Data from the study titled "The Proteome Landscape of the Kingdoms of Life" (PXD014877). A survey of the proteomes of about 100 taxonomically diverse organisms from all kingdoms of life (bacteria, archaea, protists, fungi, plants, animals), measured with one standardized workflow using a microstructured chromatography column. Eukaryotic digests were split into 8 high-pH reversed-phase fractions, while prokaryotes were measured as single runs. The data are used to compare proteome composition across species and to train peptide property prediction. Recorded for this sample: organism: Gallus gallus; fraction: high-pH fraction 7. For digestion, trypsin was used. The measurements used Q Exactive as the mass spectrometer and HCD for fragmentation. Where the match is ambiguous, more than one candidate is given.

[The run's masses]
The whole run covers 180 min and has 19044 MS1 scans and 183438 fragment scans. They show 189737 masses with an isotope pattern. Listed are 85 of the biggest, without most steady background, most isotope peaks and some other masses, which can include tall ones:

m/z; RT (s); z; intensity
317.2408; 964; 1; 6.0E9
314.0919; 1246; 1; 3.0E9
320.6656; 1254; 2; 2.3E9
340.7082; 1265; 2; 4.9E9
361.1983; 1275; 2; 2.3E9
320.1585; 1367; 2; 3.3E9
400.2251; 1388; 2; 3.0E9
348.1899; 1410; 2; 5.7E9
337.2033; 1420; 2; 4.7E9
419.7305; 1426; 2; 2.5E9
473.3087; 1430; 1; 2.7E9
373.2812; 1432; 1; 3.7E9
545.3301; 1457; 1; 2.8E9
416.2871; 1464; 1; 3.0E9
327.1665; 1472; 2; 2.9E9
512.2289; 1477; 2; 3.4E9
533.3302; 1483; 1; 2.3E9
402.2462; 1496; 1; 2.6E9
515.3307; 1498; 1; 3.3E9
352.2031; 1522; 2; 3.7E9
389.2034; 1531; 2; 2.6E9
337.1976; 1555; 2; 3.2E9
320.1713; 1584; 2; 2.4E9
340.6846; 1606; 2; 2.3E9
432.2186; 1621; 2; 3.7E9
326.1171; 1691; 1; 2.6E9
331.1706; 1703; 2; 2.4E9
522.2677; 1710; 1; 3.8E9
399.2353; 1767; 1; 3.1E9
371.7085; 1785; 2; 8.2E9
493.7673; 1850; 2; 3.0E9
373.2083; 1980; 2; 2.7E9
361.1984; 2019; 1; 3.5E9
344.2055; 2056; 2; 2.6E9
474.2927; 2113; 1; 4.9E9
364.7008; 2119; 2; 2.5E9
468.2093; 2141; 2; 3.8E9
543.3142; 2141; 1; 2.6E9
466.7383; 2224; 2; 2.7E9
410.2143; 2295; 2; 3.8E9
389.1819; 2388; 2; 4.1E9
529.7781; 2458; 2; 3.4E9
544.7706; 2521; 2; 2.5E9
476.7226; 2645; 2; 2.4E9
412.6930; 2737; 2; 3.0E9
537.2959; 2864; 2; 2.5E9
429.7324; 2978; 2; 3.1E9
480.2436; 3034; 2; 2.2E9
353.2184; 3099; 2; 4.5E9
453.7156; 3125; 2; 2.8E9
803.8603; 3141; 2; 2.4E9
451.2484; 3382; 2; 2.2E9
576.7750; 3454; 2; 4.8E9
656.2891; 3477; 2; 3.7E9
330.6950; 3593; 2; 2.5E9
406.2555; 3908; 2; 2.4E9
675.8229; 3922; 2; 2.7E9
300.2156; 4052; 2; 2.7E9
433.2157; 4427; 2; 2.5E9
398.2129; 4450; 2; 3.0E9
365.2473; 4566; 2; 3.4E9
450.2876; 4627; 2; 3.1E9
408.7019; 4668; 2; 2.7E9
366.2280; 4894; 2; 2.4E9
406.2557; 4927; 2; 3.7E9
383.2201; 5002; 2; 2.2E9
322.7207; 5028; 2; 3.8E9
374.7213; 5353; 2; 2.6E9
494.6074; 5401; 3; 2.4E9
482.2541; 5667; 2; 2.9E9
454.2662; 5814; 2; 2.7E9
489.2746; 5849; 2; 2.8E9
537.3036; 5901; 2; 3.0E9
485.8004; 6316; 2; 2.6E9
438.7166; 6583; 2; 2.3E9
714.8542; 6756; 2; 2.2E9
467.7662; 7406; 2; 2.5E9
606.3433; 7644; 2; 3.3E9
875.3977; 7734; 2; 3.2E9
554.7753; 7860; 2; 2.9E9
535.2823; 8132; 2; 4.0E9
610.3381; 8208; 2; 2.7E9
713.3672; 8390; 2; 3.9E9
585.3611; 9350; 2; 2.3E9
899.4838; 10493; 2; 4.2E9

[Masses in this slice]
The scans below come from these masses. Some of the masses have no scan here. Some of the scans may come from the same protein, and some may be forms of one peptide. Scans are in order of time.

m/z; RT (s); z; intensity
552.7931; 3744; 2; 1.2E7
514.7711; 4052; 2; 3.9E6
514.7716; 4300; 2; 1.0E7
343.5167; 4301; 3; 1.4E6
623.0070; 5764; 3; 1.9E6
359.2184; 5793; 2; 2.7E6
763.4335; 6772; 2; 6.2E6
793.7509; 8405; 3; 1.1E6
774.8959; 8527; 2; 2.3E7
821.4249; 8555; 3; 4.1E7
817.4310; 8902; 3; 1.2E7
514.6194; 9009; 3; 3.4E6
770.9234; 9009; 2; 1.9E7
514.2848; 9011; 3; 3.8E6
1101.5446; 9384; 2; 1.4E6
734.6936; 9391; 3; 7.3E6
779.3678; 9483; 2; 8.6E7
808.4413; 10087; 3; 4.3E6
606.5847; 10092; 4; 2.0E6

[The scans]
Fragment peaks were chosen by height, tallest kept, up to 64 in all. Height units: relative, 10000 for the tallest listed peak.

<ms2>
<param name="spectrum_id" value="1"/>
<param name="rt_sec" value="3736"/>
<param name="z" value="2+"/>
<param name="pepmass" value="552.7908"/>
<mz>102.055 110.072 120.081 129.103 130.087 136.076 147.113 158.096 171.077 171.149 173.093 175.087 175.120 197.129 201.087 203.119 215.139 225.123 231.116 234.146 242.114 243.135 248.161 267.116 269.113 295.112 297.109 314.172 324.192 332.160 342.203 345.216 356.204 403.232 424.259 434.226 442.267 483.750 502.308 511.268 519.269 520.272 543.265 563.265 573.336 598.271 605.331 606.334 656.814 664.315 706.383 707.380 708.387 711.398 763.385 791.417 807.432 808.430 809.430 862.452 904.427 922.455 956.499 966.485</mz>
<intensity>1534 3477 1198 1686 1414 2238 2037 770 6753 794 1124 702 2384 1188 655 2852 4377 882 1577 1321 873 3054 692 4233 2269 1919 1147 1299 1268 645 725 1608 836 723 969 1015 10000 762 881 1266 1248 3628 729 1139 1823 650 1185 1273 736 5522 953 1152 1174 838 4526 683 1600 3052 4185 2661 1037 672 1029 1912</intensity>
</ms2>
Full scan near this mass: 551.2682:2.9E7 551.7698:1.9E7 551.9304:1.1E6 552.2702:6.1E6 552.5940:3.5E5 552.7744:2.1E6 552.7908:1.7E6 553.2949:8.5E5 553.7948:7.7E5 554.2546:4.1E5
Interpretation: ELVVTEAESK (0.99)
From: Family with sequence similarity 21 member C (FAM21C, A0A8V0ZGB1)
Peak identities: y1 = 147.113 | y2 = 234.146 | y4 = 434.226 | y5 = 563.265 | y6 = 664.315 | y7 = 763.385 | y8 = 862.452 | b2 = 243.135 | b3 = 342.203 | y1-H2O = 129.103 | y1-NH3 = 130.087 | b2-H2O = 225.123 | b3-H2O = 324.192 | a1 = 102.055 | a2 = 215.139
Likely interfering peptide: M(+15.99)FTTYPPTK, 2+, precursor 551.27. Ions: y2 = 248.161 | b2 = 295.112 | y3 = 345.216 | y4 = 442.267 | y5 = 605.331 | y6 = 706.383

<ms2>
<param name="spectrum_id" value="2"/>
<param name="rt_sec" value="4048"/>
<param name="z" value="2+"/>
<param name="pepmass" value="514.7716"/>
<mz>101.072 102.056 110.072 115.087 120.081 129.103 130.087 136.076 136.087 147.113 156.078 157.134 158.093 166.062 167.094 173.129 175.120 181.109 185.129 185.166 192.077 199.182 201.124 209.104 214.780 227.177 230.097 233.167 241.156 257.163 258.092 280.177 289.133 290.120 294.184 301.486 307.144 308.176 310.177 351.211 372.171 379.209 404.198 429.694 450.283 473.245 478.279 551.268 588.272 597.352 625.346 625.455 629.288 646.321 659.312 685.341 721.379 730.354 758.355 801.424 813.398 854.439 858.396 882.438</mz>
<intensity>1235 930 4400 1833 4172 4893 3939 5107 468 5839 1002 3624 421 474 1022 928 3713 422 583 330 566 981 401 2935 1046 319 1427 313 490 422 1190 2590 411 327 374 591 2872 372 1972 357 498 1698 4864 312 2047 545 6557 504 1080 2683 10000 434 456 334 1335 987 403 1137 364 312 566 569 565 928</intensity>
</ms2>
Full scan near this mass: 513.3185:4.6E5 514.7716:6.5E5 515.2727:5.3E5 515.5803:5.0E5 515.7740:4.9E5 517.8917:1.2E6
Interpretation: (+57.02)-HIAVFPC(+57.02)K (0.40); or H(+57.02)IAVFPC(+57.02)K (0.35)
From: Eukaryotic translation initiation factor 5B (EIF5B, A0A8V0YTY9), if the peptide is right
Peak identities for the first candidate: y1 = 147.113 | y2 = 307.144 | y3 = 404.198 | y4 = 551.268 | y6 = 721.379 | b2 = 308.176 | b3 = 379.209 | b4 = 478.279 | b5 = 625.346 | b7 = 882.438 | y1-H2O = 129.103 | y1-NH3 = 130.087 | y2-H2O = 289.133 | y2-NH3 = 290.120 | a1 = 167.094 | a2 = 280.177 | a3 = 351.211 | a4 = 450.283 | a5 = 597.352 | a7 = 854.439 | IA-CO internal = 157.134 | IA internal = 185.129 | PC(+57.02)-CO internal = 230.097 | PC(+57.02) internal = 258.092 | immonium H = 110.072 | immonium F = 120.081

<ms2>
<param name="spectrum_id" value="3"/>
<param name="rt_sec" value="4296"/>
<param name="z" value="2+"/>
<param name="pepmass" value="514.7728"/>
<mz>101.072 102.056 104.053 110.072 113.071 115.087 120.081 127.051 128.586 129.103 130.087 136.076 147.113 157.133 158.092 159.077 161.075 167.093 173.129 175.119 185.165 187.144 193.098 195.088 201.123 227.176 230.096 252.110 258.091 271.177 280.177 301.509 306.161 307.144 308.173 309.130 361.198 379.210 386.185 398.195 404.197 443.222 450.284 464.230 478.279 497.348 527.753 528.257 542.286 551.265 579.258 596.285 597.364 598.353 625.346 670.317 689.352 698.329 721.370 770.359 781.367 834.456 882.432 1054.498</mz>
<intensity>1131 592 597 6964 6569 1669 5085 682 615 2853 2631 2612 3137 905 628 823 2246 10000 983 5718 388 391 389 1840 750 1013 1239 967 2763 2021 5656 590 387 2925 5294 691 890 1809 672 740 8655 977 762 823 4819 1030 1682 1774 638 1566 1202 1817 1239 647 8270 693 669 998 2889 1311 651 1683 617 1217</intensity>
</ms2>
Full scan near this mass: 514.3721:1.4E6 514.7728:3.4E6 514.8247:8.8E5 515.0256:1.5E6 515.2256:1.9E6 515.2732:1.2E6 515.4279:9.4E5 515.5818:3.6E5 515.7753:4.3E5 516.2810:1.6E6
Interpretation: H(+57.02)IAVFPC(+57.02)K (0.80); or (+57.02)-HIAVFPC(+57.02)K (0.10)
From: Eukaryotic translation initiation factor 5B (EIF5B, A0A8V0YTY9)
Peak identities for the first candidate: y1 = 147.113 | y2 = 307.144 | y3 = 404.197 | y4 = 551.265 | y6 = 721.370 | y7 = 834.456 | b2 = 308.173 | b3 = 379.210 | b4 = 478.279 | b5 = 625.346 | b7 = 882.432 | y1-H2O = 129.103 | y1-NH3 = 130.087 | y3-H2O = 386.185 | b3-H2O = 361.198 | a1 = 167.093 | a2 = 280.177 | a4 = 450.284 | PC(+57.02)-CO internal = 230.096 | PC(+57.02) internal = 258.091 | immonium H = 110.072 | immonium F = 120.081

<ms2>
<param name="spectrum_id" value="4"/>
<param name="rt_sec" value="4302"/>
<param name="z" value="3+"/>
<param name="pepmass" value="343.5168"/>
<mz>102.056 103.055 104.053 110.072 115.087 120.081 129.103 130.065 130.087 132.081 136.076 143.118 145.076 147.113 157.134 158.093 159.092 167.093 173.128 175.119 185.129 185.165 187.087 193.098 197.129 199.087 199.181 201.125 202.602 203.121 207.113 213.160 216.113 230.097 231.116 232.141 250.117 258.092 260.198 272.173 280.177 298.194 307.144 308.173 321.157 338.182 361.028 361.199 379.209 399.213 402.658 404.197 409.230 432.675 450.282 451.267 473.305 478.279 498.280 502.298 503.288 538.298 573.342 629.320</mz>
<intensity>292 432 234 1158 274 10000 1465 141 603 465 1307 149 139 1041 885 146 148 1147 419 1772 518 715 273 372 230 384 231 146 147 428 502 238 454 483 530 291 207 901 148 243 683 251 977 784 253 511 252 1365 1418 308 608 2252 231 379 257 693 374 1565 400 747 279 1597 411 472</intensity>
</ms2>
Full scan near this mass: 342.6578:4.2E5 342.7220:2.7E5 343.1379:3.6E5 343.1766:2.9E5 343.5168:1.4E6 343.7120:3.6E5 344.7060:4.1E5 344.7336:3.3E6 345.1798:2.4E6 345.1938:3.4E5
Interpretation: H(+57.02)IAVFPC(+57.02)K (0.45); or (+57.02)-HIAVFPC(+57.02)K (0.30)
From: Eukaryotic translation initiation factor 5B (EIF5B, A0A8V0YTY9), if the peptide is right
Peak identities for the first candidate: y1 = 147.113 | y2 = 307.144 | y3 = 404.197 | y3++ = 202.602 | b2 = 308.173 | b3 = 379.209 | b4 = 478.279 | y1-H2O = 129.103 | y1-NH3 = 130.087 | b3-H2O = 361.199 | a1 = 167.093 | a2 = 280.177 | a4 = 450.282 | IA-CO internal = 157.134 | IA internal = 185.129 | PC(+57.02)-CO internal = 230.097 | PC(+57.02) internal = 258.092 | immonium H = 110.072 | immonium F = 120.081

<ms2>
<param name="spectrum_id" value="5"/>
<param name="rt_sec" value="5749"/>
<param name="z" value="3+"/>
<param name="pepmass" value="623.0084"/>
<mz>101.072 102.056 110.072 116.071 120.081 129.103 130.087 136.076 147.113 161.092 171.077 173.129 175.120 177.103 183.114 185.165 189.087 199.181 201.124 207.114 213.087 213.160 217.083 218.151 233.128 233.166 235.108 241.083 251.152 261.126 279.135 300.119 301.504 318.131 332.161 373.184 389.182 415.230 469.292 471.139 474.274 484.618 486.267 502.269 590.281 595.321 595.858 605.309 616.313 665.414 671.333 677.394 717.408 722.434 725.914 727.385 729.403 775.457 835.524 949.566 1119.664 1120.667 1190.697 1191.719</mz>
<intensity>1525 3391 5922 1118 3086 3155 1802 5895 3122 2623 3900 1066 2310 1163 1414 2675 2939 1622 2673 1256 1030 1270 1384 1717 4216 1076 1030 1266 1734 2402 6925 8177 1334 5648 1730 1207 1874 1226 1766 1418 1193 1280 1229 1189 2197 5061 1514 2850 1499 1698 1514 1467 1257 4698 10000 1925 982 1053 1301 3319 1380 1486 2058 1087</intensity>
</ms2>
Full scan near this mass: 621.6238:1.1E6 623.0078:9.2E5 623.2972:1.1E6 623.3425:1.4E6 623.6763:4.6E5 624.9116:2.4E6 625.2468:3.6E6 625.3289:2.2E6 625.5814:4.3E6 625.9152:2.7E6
Interpretation: TSEVPYAGINIGPVHK(+57.02)K (0.50); or TSEVPYAGINIGPVH(+57.02)KK (0.25)
From: Eukaryotic translation initiation factor 5B (EIF5B, A0A8V0YTY9), if the peptide is right
Peak identities for the first candidate: y1 = 147.113 | y3 = 469.292 | y5 = 665.414 | y6 = 722.434 | y7 = 835.524 | y8 = 949.566 | y10 = 1119.664 | y11 = 1190.697 | y11++ = 595.858 | y12++ = 677.394 | y13++ = 725.914 | y14++ = 775.457 | b2 = 189.087 | b3 = 318.131 | y1-H2O = 129.103 | y1-NH3 = 130.087 | y13-NH3++ = 717.408 | b2-H2O = 171.077 | b3-H2O = 300.119 | a2 = 161.092 | YA-CO internal = 207.114 | SE internal = 217.083 | PY-CO internal = 233.128 | YA internal = 235.108 | PY internal = 261.126 | PYA internal = 332.161 | PYAG internal = 389.182 | PYAGI internal = 502.269 | PYAGIN internal = 616.313 | immonium E = 102.056 | immonium H = 110.072 | immonium Y = 136.076 | y10 iso1 = 1120.667

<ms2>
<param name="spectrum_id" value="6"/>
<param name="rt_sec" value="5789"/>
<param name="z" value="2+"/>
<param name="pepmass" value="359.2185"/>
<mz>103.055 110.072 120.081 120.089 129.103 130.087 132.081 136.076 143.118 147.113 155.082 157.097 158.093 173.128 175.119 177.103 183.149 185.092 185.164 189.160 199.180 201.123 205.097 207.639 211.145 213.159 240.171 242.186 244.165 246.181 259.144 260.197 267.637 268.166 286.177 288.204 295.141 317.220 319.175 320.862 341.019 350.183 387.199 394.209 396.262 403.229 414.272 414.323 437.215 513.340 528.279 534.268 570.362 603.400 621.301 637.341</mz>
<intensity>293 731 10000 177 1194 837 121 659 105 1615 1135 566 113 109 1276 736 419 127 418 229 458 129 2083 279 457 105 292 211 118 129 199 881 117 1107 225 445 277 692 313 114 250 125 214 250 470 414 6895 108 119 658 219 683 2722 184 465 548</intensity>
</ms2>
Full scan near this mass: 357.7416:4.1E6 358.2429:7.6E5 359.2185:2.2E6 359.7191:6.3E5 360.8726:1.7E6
Interpretation: FGVVPAK (0.90); or FGVPVAK (0.10)
From: Family with sequence similarity 21 member C (FAM21C, A0A8V0ZGB1)
Peak identities for the first candidate: y1 = 147.113 | y4 = 414.272 | y4++ = 207.639 | y5 = 513.340 | y6 = 570.362 | b2 = 205.097 | y1-H2O = 129.103 | y1-NH3 = 130.087 | y2-NH3 = 201.123 | y4-H2O = 396.262 | a2 = 177.103 | GV internal = 157.097 | VPA internal = 268.166 | immonium F = 120.081

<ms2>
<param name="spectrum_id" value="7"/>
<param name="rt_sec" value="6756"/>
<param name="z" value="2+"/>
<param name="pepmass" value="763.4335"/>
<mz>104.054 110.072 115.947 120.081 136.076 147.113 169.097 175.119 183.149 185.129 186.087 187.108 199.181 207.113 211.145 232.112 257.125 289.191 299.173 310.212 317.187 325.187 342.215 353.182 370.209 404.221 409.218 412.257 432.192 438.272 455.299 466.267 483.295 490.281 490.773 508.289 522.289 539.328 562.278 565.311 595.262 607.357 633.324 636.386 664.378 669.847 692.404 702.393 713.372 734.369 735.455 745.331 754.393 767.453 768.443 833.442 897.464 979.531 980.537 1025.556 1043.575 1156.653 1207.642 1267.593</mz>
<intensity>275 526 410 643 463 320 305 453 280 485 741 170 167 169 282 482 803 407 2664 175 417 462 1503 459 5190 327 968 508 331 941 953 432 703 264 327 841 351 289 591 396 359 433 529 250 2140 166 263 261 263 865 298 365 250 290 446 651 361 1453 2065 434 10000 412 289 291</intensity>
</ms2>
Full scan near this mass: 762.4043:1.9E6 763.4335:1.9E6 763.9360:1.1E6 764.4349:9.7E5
Interpretation: LANAIPIVTAGTQEK (0.99)
From: Tumor protein p53 inducible protein 3 (TP53I3, F1NUE4)
Peak identities: y1 = 147.113 | y3 = 404.221 | y5 = 562.278 | y6 = 633.324 | y7 = 734.369 | y8 = 833.442 | y10 = 1043.575 | y10++ = 522.289 | y11 = 1156.653 | b2 = 185.129 | b3 = 299.173 | b4 = 370.209 | b5 = 483.295 | y10-H2O = 1025.556 | b4-NH3 = 353.182 | b5-NH3 = 466.267 | a4 = 342.215 | a5 = 455.299 | IP-CO internal = 183.149 | AN internal = 186.087 | IP internal = 211.145 | ANA internal = 257.125 | PIV internal = 310.212

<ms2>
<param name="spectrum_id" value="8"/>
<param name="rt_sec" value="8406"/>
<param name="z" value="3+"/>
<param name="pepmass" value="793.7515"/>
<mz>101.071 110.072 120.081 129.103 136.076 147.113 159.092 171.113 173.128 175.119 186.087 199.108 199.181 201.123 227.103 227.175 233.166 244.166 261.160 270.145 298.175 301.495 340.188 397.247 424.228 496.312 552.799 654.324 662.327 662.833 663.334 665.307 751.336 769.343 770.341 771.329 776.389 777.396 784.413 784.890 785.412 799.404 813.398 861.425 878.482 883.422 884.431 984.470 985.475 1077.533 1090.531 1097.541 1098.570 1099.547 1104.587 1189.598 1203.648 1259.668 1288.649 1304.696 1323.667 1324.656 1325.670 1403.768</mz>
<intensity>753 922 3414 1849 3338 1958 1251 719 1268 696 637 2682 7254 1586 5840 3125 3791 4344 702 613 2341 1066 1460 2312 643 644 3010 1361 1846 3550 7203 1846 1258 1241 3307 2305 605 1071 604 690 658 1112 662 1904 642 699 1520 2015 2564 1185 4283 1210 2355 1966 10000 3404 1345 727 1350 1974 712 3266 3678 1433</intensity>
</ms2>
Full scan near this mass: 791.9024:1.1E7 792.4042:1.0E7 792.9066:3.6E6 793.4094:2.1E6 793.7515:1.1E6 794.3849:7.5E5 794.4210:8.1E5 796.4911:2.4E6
Interpretation: LLSGGGQAEYVTVPEGHLMPVPK (0.90)
From: Tumor protein p53 inducible protein 3 (TP53I3, F1NUE4)
Peak identities: y1 = 147.113 | y2 = 244.166 | y8 = 878.482 | y10 = 1104.587 | y10++ = 552.799 | y11 = 1203.648 | y12 = 1304.696 | y13 = 1403.768 | b2 = 227.175 | b9 = 813.398 | y1-H2O = 129.103 | a2 = 199.181 | a9 = 785.412 | TVP internal = 298.175 | VTVP internal = 397.247 | PEGHLM internal = 665.307 | immonium Q = 101.071 | immonium H = 110.072 | immonium Y = 136.076

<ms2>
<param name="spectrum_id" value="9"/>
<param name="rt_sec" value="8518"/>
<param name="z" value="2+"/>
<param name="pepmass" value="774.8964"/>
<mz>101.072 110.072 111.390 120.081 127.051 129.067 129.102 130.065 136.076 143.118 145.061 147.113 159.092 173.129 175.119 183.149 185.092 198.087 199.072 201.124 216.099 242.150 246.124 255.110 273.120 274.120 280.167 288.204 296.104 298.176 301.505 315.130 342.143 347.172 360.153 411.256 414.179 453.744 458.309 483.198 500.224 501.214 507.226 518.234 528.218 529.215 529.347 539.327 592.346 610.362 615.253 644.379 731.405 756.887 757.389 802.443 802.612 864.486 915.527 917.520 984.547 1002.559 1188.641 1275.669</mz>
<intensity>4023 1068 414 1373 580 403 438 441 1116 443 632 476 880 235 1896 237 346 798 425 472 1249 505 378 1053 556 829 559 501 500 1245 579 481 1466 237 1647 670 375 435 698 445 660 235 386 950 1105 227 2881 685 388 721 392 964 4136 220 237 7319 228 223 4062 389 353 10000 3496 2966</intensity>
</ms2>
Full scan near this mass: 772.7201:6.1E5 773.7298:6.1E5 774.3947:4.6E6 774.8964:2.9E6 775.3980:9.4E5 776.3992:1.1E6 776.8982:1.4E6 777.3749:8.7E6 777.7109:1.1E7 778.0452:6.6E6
Interpretation: GSQSWSLASDAGLLR picked at isotope +1 (0.99)
From: Family with sequence similarity 21 member C (FAM21C, A0A8V0ZGB1)
Peak identities: y1 = 175.119 | y2 = 288.204 | y4 = 458.309 | y5 = 529.347 | y6 = 644.379 | y7 = 731.405 | y8 = 802.443 | y9 = 915.527 | y10 = 1002.559 | y11 = 1188.641 | y12 = 1275.669 | b2 = 145.061 | b3 = 273.120 | b4 = 360.153 | y10-H2O = 984.547 | b2-H2O = 127.051 | b3-H2O = 255.110 | b4-H2O = 342.143 | b5-H2O = 528.218 | b6-H2O = 615.253 | AG internal = 129.067 | SL-CO internal = 173.129 | SQ-H2O internal = 198.087 | SL internal = 201.124 | SQ internal = 216.099 | AGL internal = 242.150 | SW-CO internal = 246.124 | SW internal = 274.120 | immonium Q = 101.072 | immonium W = 159.092

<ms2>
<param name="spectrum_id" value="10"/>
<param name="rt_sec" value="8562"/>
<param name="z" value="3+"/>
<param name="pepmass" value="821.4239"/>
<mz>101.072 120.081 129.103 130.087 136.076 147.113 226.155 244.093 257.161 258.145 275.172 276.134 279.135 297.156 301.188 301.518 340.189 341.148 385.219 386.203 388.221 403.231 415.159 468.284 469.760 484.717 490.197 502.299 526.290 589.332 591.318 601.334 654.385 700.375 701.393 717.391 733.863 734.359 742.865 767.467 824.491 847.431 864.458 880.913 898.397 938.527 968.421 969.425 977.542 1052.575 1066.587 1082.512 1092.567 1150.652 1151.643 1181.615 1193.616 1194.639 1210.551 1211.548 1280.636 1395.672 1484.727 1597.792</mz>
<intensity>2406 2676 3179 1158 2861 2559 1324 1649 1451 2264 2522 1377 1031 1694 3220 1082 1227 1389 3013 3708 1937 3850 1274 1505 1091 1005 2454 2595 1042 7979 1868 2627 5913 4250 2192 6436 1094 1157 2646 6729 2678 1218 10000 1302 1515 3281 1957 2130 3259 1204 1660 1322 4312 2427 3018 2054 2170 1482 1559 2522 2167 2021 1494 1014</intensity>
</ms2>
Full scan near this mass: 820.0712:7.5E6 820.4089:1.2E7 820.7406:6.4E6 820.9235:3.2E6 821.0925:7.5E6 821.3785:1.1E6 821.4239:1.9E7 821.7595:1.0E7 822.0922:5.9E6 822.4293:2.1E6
Interpretation: KPELSVLGNQDSTDLFQSVQQK picked at isotope +1 (0.99)
From: Family with sequence similarity 21 member C (FAM21C, A0A8V0ZGB1)
Peak identities: y1 = 147.113 | y2 = 275.172 | y3 = 403.231 | y4 = 502.299 | y5 = 589.332 | y6 = 717.391 | y7 = 864.458 | y8 = 977.542 | y9 = 1092.567 | y10 = 1193.616 | y11 = 1280.636 | y12 = 1395.672 | b2 = 226.155 | b4 = 468.284 | b6 = 654.385 | b7 = 767.467 | b8 = 824.491 | b9 = 938.527 | b10 = 1066.587 | b11 = 1181.615 | b11++ = 591.318 | b14 = 1484.727 | b14++ = 742.865 | b15 = 1597.792 | y1-H2O = 129.103 | y1-NH3 = 130.087 | y2-H2O = 257.161 | y2-NH3 = 258.145 | y3-H2O = 385.219 | y3-NH3 = 386.203 | y7-NH3 = 847.431 | b14-H2O++ = 733.863 | b14-NH3++ = 734.359 | QD internal = 244.093 | FQ internal = 276.134 | PEL internal = 340.189 | GNQD internal = 415.159 | PELSV internal = 526.290 | immonium Q = 101.072 | immonium F = 120.081

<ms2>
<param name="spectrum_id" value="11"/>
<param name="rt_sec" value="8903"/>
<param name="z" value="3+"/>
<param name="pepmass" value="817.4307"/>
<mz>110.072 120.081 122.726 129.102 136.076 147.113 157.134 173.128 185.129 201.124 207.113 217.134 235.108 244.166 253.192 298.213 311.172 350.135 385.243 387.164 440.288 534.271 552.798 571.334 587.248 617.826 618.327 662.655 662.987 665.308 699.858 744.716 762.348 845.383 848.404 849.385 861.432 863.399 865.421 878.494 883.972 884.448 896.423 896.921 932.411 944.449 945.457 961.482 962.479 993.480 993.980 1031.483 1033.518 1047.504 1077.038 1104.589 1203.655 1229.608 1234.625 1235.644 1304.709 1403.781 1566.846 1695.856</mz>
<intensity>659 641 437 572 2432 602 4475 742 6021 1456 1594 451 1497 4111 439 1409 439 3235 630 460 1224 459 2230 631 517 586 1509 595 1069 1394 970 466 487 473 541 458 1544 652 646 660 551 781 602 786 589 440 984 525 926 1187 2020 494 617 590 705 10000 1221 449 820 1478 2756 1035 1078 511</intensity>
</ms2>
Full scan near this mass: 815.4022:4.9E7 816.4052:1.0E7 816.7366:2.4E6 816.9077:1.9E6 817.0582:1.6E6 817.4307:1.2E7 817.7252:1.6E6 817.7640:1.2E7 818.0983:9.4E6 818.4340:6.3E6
Against scan 8, the neutral mass is about 71.04 Da heavier. The peaks in common include scan 8's y1, y2, y8, y10, y10++, y11, y12 and y13. Shifted by that mass: scan 8's b2 to 298.213 (b3 here), b9 to 884.448 (b10 here).
Interpretation: ALLSGGGQAEYVTVPEGHLMPVPK (0.99)
From: Tumor protein p53 inducible protein 3 (TP53I3, F1NUE4)
Peak identities: y1 = 147.113 | y2 = 244.166 | y4 = 440.288 | y5 = 571.334 | y8 = 878.494 | y10 = 1104.589 | y10++ = 552.798 | y11 = 1203.655 | y12 = 1304.709 | y13 = 1403.781 | y14 = 1566.846 | y15 = 1695.856 | y16++ = 883.972 | y20++ = 1033.518 | y21++ = 1077.038 | b2 = 185.129 | b3 = 298.213 | b4 = 385.243 | b10 = 884.448 | b11 = 1047.504 | y1-H2O = 129.102 | b13-H2O = 1229.608 | a2 = 157.134 | LS-CO internal = 173.128 | LS internal = 201.124 | PEGHL internal = 534.271 | PEGHLM internal = 665.308 | immonium H = 110.072 | immonium Y = 136.076

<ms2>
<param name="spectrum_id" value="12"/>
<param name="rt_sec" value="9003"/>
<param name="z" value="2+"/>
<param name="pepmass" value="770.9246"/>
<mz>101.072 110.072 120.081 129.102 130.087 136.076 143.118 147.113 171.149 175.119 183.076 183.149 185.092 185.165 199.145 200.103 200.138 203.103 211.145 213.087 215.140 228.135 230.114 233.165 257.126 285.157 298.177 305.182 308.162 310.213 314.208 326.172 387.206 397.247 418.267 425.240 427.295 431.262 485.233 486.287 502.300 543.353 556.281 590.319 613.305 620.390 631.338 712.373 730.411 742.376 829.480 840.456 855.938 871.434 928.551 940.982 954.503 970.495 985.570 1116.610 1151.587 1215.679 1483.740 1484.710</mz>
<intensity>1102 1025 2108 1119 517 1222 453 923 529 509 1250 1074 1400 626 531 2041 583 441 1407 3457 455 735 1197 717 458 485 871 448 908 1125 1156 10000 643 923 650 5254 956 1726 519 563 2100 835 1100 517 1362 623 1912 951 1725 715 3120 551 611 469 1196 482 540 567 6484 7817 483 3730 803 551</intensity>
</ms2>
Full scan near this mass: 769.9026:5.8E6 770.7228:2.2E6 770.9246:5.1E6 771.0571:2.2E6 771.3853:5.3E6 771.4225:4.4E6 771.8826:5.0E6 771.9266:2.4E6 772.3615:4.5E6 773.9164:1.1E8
Interpretation: DPIVMGVVVEAGQVK (0.99)
From: Eukaryotic translation initiation factor 5B (EIF5B, A0A8V0YTY9)
Peak identities: y1 = 147.113 | y4 = 431.262 | y5 = 502.300 | y6 = 631.338 | y7 = 730.411 | y8 = 829.480 | y9 = 928.551 | y10 = 985.570 | y11 = 1116.610 | y12 = 1215.679 | b2 = 213.087 | b3 = 326.172 | b4 = 425.240 | b5 = 556.281 | b6 = 613.305 | b7 = 712.373 | y1-H2O = 129.102 | y1-NH3 = 130.087 | b3-H2O = 308.162 | a2 = 185.092 | a3 = 298.177 | a4 = 397.247 | VV-CO internal = 171.149 | PI-CO internal = 183.149 | VV internal = 199.145 | QV-CO internal = 200.138 | PI internal = 211.145 | QV internal = 228.135 | AGQ internal = 257.126 | GQV internal = 285.157 | PIV internal = 310.213 | VMGV internal = 387.206 | immonium Q = 101.072

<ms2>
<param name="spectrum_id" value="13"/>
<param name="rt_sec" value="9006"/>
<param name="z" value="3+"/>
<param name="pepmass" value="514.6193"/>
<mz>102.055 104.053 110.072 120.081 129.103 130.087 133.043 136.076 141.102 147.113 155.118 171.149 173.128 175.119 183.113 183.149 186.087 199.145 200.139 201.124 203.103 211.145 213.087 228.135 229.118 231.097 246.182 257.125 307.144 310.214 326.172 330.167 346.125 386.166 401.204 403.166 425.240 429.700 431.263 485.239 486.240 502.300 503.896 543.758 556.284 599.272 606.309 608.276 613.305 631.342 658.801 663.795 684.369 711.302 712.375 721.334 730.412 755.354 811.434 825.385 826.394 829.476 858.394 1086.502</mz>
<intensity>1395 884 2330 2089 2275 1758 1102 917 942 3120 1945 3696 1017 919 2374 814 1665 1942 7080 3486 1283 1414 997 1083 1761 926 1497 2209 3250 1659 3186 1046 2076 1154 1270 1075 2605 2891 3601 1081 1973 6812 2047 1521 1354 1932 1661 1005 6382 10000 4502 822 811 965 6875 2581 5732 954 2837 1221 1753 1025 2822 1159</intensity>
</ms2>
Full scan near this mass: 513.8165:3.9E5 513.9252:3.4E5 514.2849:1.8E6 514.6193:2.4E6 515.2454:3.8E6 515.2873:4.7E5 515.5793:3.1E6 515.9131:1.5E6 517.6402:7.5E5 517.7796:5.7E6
Interpretation: DPIVMGVVVEAGQVK picked at isotope +1 (0.99)
From: Eukaryotic translation initiation factor 5B (EIF5B, A0A8V0YTY9)
Peak identities: y1 = 147.113 | y2 = 246.182 | y4 = 431.263 | y5 = 502.300 | y6 = 631.342 | y7 = 730.412 | y8 = 829.476 | b2 = 213.087 | b3 = 326.172 | b4 = 425.240 | b5 = 556.284 | b6 = 613.305 | b7 = 712.375 | b8 = 811.434 | y1-H2O = 129.103 | y1-NH3 = 130.087 | VV-CO internal = 171.149 | PI-CO internal = 183.149 | GQ internal = 186.087 | VV internal = 199.145 | QV-CO internal = 200.139 | VE-CO internal = 201.124 | PI internal = 211.145 | QV internal = 228.135 | VE internal = 229.118 | AGQ internal = 257.125 | PIV internal = 310.214 | EAGQ internal = 386.166 | immonium E = 102.055 | immonium M = 104.053

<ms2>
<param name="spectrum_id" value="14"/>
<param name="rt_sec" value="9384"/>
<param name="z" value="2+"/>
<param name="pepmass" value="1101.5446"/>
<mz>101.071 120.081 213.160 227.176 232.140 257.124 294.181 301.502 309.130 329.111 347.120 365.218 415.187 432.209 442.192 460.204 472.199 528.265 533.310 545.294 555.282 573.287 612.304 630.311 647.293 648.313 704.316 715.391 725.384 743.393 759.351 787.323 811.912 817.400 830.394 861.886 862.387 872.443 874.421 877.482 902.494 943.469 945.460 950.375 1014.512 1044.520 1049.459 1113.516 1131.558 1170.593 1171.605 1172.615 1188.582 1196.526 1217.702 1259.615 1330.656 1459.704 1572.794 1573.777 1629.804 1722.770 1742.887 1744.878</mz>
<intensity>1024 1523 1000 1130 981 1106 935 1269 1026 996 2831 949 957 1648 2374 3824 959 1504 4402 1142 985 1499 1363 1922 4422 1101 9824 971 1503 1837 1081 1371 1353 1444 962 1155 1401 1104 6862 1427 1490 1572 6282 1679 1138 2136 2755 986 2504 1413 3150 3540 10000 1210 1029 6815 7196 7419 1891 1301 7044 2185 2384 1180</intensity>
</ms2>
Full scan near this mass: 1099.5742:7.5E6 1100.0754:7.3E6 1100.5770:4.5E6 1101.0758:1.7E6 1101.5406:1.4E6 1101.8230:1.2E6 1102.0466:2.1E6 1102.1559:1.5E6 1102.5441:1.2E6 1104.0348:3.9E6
Interpretation: GSSDILGLEAAGSVAGLGPGC(+57.02)TGR (0.99)
From: Tumor protein p53 inducible protein 3 (TP53I3, F1NUE4)
Peak identities: y2 = 232.140 | y6 = 647.293 | y7 = 704.316 | y8 = 817.400 | y9 = 874.421 | y10 = 945.460 | y11 = 1044.520 | y12 = 1131.558 | y13 = 1188.582 | y14 = 1259.615 | y15 = 1330.656 | y16 = 1459.704 | y17 = 1572.794 | y18 = 1629.804 | y19 = 1742.887 | b4 = 347.120 | b5 = 460.204 | b6 = 573.287 | b7 = 630.311 | b8 = 743.393 | b9 = 872.443 | b10 = 943.469 | b11 = 1014.512 | b4-H2O = 329.111 | b5-H2O = 442.192 | b6-H2O = 555.282 | b7-H2O = 612.304 | b8-H2O = 725.384 | a5 = 432.209 | a6 = 545.294 | IL internal = 227.176

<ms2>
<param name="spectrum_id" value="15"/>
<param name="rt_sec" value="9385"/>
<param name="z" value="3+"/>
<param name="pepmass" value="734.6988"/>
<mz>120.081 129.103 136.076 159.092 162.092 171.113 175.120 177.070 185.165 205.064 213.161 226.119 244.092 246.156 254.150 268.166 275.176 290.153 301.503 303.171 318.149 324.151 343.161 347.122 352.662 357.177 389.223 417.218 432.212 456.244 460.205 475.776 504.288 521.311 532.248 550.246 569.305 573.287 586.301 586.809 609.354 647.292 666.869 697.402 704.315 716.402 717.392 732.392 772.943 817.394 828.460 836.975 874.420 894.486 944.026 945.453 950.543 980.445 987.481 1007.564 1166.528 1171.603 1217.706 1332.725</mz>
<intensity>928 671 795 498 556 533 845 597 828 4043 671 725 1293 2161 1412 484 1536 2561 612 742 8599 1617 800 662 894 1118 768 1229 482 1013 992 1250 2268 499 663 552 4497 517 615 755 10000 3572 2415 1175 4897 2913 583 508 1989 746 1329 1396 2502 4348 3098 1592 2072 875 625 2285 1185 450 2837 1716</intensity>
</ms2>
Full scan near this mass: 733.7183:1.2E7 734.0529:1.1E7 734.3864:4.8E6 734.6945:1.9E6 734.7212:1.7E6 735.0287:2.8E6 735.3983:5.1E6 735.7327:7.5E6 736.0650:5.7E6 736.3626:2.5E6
Same neutral mass as scan 14, in a different charge state and at about the same time. The peaks in common include that scan's b4, b5, b6, y6, y7, y8, y9 and y10.
Interpretation: GSSDILGLEAAGSVAGLGPGC(+57.02)TGR (0.90)
From: Tumor protein p53 inducible protein 3 (TP53I3, F1NUE4)
Peak identities: y1 = 175.120 | y5 = 550.246 | y6 = 647.292 | y6++ = 324.151 | y7 = 704.315 | y7++ = 352.662 | y8 = 817.394 | y9 = 874.420 | y10 = 945.453 | b4 = 347.122 | b5 = 460.205 | b6 = 573.287 | a5 = 432.212

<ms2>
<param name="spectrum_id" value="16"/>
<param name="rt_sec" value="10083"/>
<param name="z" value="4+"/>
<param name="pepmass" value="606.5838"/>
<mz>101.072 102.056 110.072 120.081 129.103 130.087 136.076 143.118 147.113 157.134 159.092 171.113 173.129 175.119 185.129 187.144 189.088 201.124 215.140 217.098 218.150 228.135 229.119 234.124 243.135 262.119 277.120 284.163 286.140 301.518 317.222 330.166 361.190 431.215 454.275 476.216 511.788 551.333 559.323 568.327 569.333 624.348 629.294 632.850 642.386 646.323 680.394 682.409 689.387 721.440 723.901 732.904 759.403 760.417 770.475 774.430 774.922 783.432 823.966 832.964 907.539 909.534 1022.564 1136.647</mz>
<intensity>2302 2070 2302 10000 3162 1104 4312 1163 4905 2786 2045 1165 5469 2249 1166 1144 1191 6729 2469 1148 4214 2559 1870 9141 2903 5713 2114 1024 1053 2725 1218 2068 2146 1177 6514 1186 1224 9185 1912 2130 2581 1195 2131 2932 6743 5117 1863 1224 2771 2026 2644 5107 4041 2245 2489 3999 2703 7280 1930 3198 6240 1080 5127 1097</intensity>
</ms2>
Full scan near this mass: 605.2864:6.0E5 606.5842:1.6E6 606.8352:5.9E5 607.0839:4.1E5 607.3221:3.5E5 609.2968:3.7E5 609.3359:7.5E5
Interpretation: NFVDIGIVTSIEIN(+0.98)HKPVEVAK (0.99)
From: Eukaryotic translation initiation factor 5B (EIF5B, A0A8V0YTY9)
Peak identities: y1 = 147.113 | y2 = 218.150 | y3 = 317.222 | y6 = 642.386 | y7 = 770.475 | y8 = 907.539 | y8++ = 454.275 | y9 = 1022.564 | y9++ = 511.788 | y10++ = 568.327 | y11++ = 632.850 | y12++ = 689.387 | y13++ = 732.904 | y14++ = 783.432 | y15++ = 832.964 | b2 = 262.119 | b3 = 361.190 | b4 = 476.216 | b6 = 646.323 | b7 = 759.403 | y1-H2O = 129.103 | y1-NH3 = 130.087 | y2-NH3 = 201.124 | y10-H2O++ = 559.323 | y12-H2O++ = 680.394 | y13-H2O++ = 723.901 | y14-H2O++ = 774.430 | y14-NH3++ = 774.922 | y15-H2O++ = 823.966 | b6-NH3 = 629.294 | a2 = 234.124 | IG-CO internal = 143.118 | IG internal = 171.113 | TS internal = 189.088 | IE-CO internal = 215.140 | DI internal = 229.119 | IE internal = 243.135 | DIG internal = 286.140 | SIE internal = 330.166 | TSIE internal = 431.215 | immonium E = 102.056 | immonium H = 110.072 | immonium F = 120.081

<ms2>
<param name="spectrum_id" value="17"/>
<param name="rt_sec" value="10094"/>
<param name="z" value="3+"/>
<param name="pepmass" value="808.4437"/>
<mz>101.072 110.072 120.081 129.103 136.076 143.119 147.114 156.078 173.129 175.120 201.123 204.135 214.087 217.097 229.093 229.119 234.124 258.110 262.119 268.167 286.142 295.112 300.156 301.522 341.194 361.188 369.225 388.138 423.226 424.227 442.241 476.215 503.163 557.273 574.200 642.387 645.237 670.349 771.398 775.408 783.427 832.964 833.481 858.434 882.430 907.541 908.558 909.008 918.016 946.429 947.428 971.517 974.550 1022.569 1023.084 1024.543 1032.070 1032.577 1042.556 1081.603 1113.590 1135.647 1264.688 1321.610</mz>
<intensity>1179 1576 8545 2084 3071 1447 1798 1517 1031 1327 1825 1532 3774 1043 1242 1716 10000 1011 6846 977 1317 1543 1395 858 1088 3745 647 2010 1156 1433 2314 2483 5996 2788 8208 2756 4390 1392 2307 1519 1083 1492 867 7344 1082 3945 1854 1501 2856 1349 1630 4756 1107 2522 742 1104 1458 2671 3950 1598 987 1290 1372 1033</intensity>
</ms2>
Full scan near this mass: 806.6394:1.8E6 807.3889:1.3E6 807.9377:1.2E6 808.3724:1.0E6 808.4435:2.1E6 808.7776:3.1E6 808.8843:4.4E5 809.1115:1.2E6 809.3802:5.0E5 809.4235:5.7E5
The same neutral mass as scan 16, in a different charge state and at about the same time. Shared peaks include scan 16's b3, b4, y1, y6, y8, y9, y14++ and y15++.
Interpretation: NFVDIGIVTSIEIN(+0.98)HKPVEVAK (0.99)
From: Eukaryotic translation initiation factor 5B (EIF5B, A0A8V0YTY9)
Peak identities: y1 = 147.114 | y6 = 642.387 | y8 = 907.541 | y9 = 1022.569 | y10 = 1135.647 | y11 = 1264.688 | y14++ = 783.427 | y15++ = 832.964 | y17++ = 918.016 | y18++ = 974.550 | y19++ = 1032.070 | y20++ = 1081.603 | b2 = 262.119 | b3 = 361.188 | b4 = 476.215 | y1-H2O = 129.103 | y2-NH3 = 201.123 | y17-H2O++ = 909.008 | y19-H2O++ = 1023.084 | a2 = 234.124 | DIG internal = 286.142 | EVA internal = 300.156 | immonium H = 110.072 | immonium F = 120.081 | y19++ iso1 = 1032.577

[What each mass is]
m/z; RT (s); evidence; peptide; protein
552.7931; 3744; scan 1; ELVVTEAESK; FAM21C
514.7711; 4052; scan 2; (+57.02)-HIAVFPC(+57.02)K (only a guess); EIF5B, if the peptide is right
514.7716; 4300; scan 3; H(+57.02)IAVFPC(+57.02)K (site uncertain); EIF5B
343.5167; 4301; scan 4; H(+57.02)IAVFPC(+57.02)K (only a guess); EIF5B, if the peptide is right
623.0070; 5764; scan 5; TSEVPYAGINIGPVHK(+57.02)K (only a guess); EIF5B, if the peptide is right
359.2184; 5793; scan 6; FGVVPAK; FAM21C
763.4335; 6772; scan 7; LANAIPIVTAGTQEK; TP53I3
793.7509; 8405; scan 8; LLSGGGQAEYVTVPEGHLMPVPK; TP53I3
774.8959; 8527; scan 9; GSQSWSLASDAGLLR picked at isotope +1; FAM21C
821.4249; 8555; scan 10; KPELSVLGNQDSTDLFQSVQQK picked at isotope +1; FAM21C
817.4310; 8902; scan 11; ALLSGGGQAEYVTVPEGHLMPVPK; TP53I3
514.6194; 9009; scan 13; DPIVMGVVVEAGQVK picked at isotope +1; EIF5B
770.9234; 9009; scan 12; DPIVMGVVVEAGQVK; EIF5B
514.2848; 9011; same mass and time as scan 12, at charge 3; DPIVMGVVVEAGQVK; EIF5B
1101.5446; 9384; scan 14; GSSDILGLEAAGSVAGLGPGC(+57.02)TGR; TP53I3
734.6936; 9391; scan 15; GSSDILGLEAAGSVAGLGPGC(+57.02)TGR; TP53I3
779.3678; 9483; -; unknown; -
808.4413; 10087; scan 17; NFVDIGIVTSIEIN(+0.98)HKPVEVAK; EIF5B
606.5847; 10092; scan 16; NFVDIGIVTSIEIN(+0.98)HKPVEVAK; EIF5B

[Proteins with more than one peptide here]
- Scans 1, 6, 9 and 10: 4 peptides of Family with sequence similarity 21 member C (FAM21C, A0A8V0ZGB1). These scans cover residues 45-59, 593-599, 1093-1102 and 1174-1195 of its 1344 residues.
- Scans 3, 12, 13, 16 and 17: 3 peptides of Eukaryotic translation initiation factor 5B (EIF5B, A0A8V0YTY9). These scans cover residues 1103-1110, 1123-1137 and 1148-1169 of its 1237 residues. Scans 2, 4 and 5 may belong here too.
- Scans 7, 8, 11, 14 and 15: 4 peptides of Tumor protein p53 inducible protein 3 (TP53I3, F1NUE4). These scans cover residues 91-114, 123-146 and 198-212 of its 370 residues.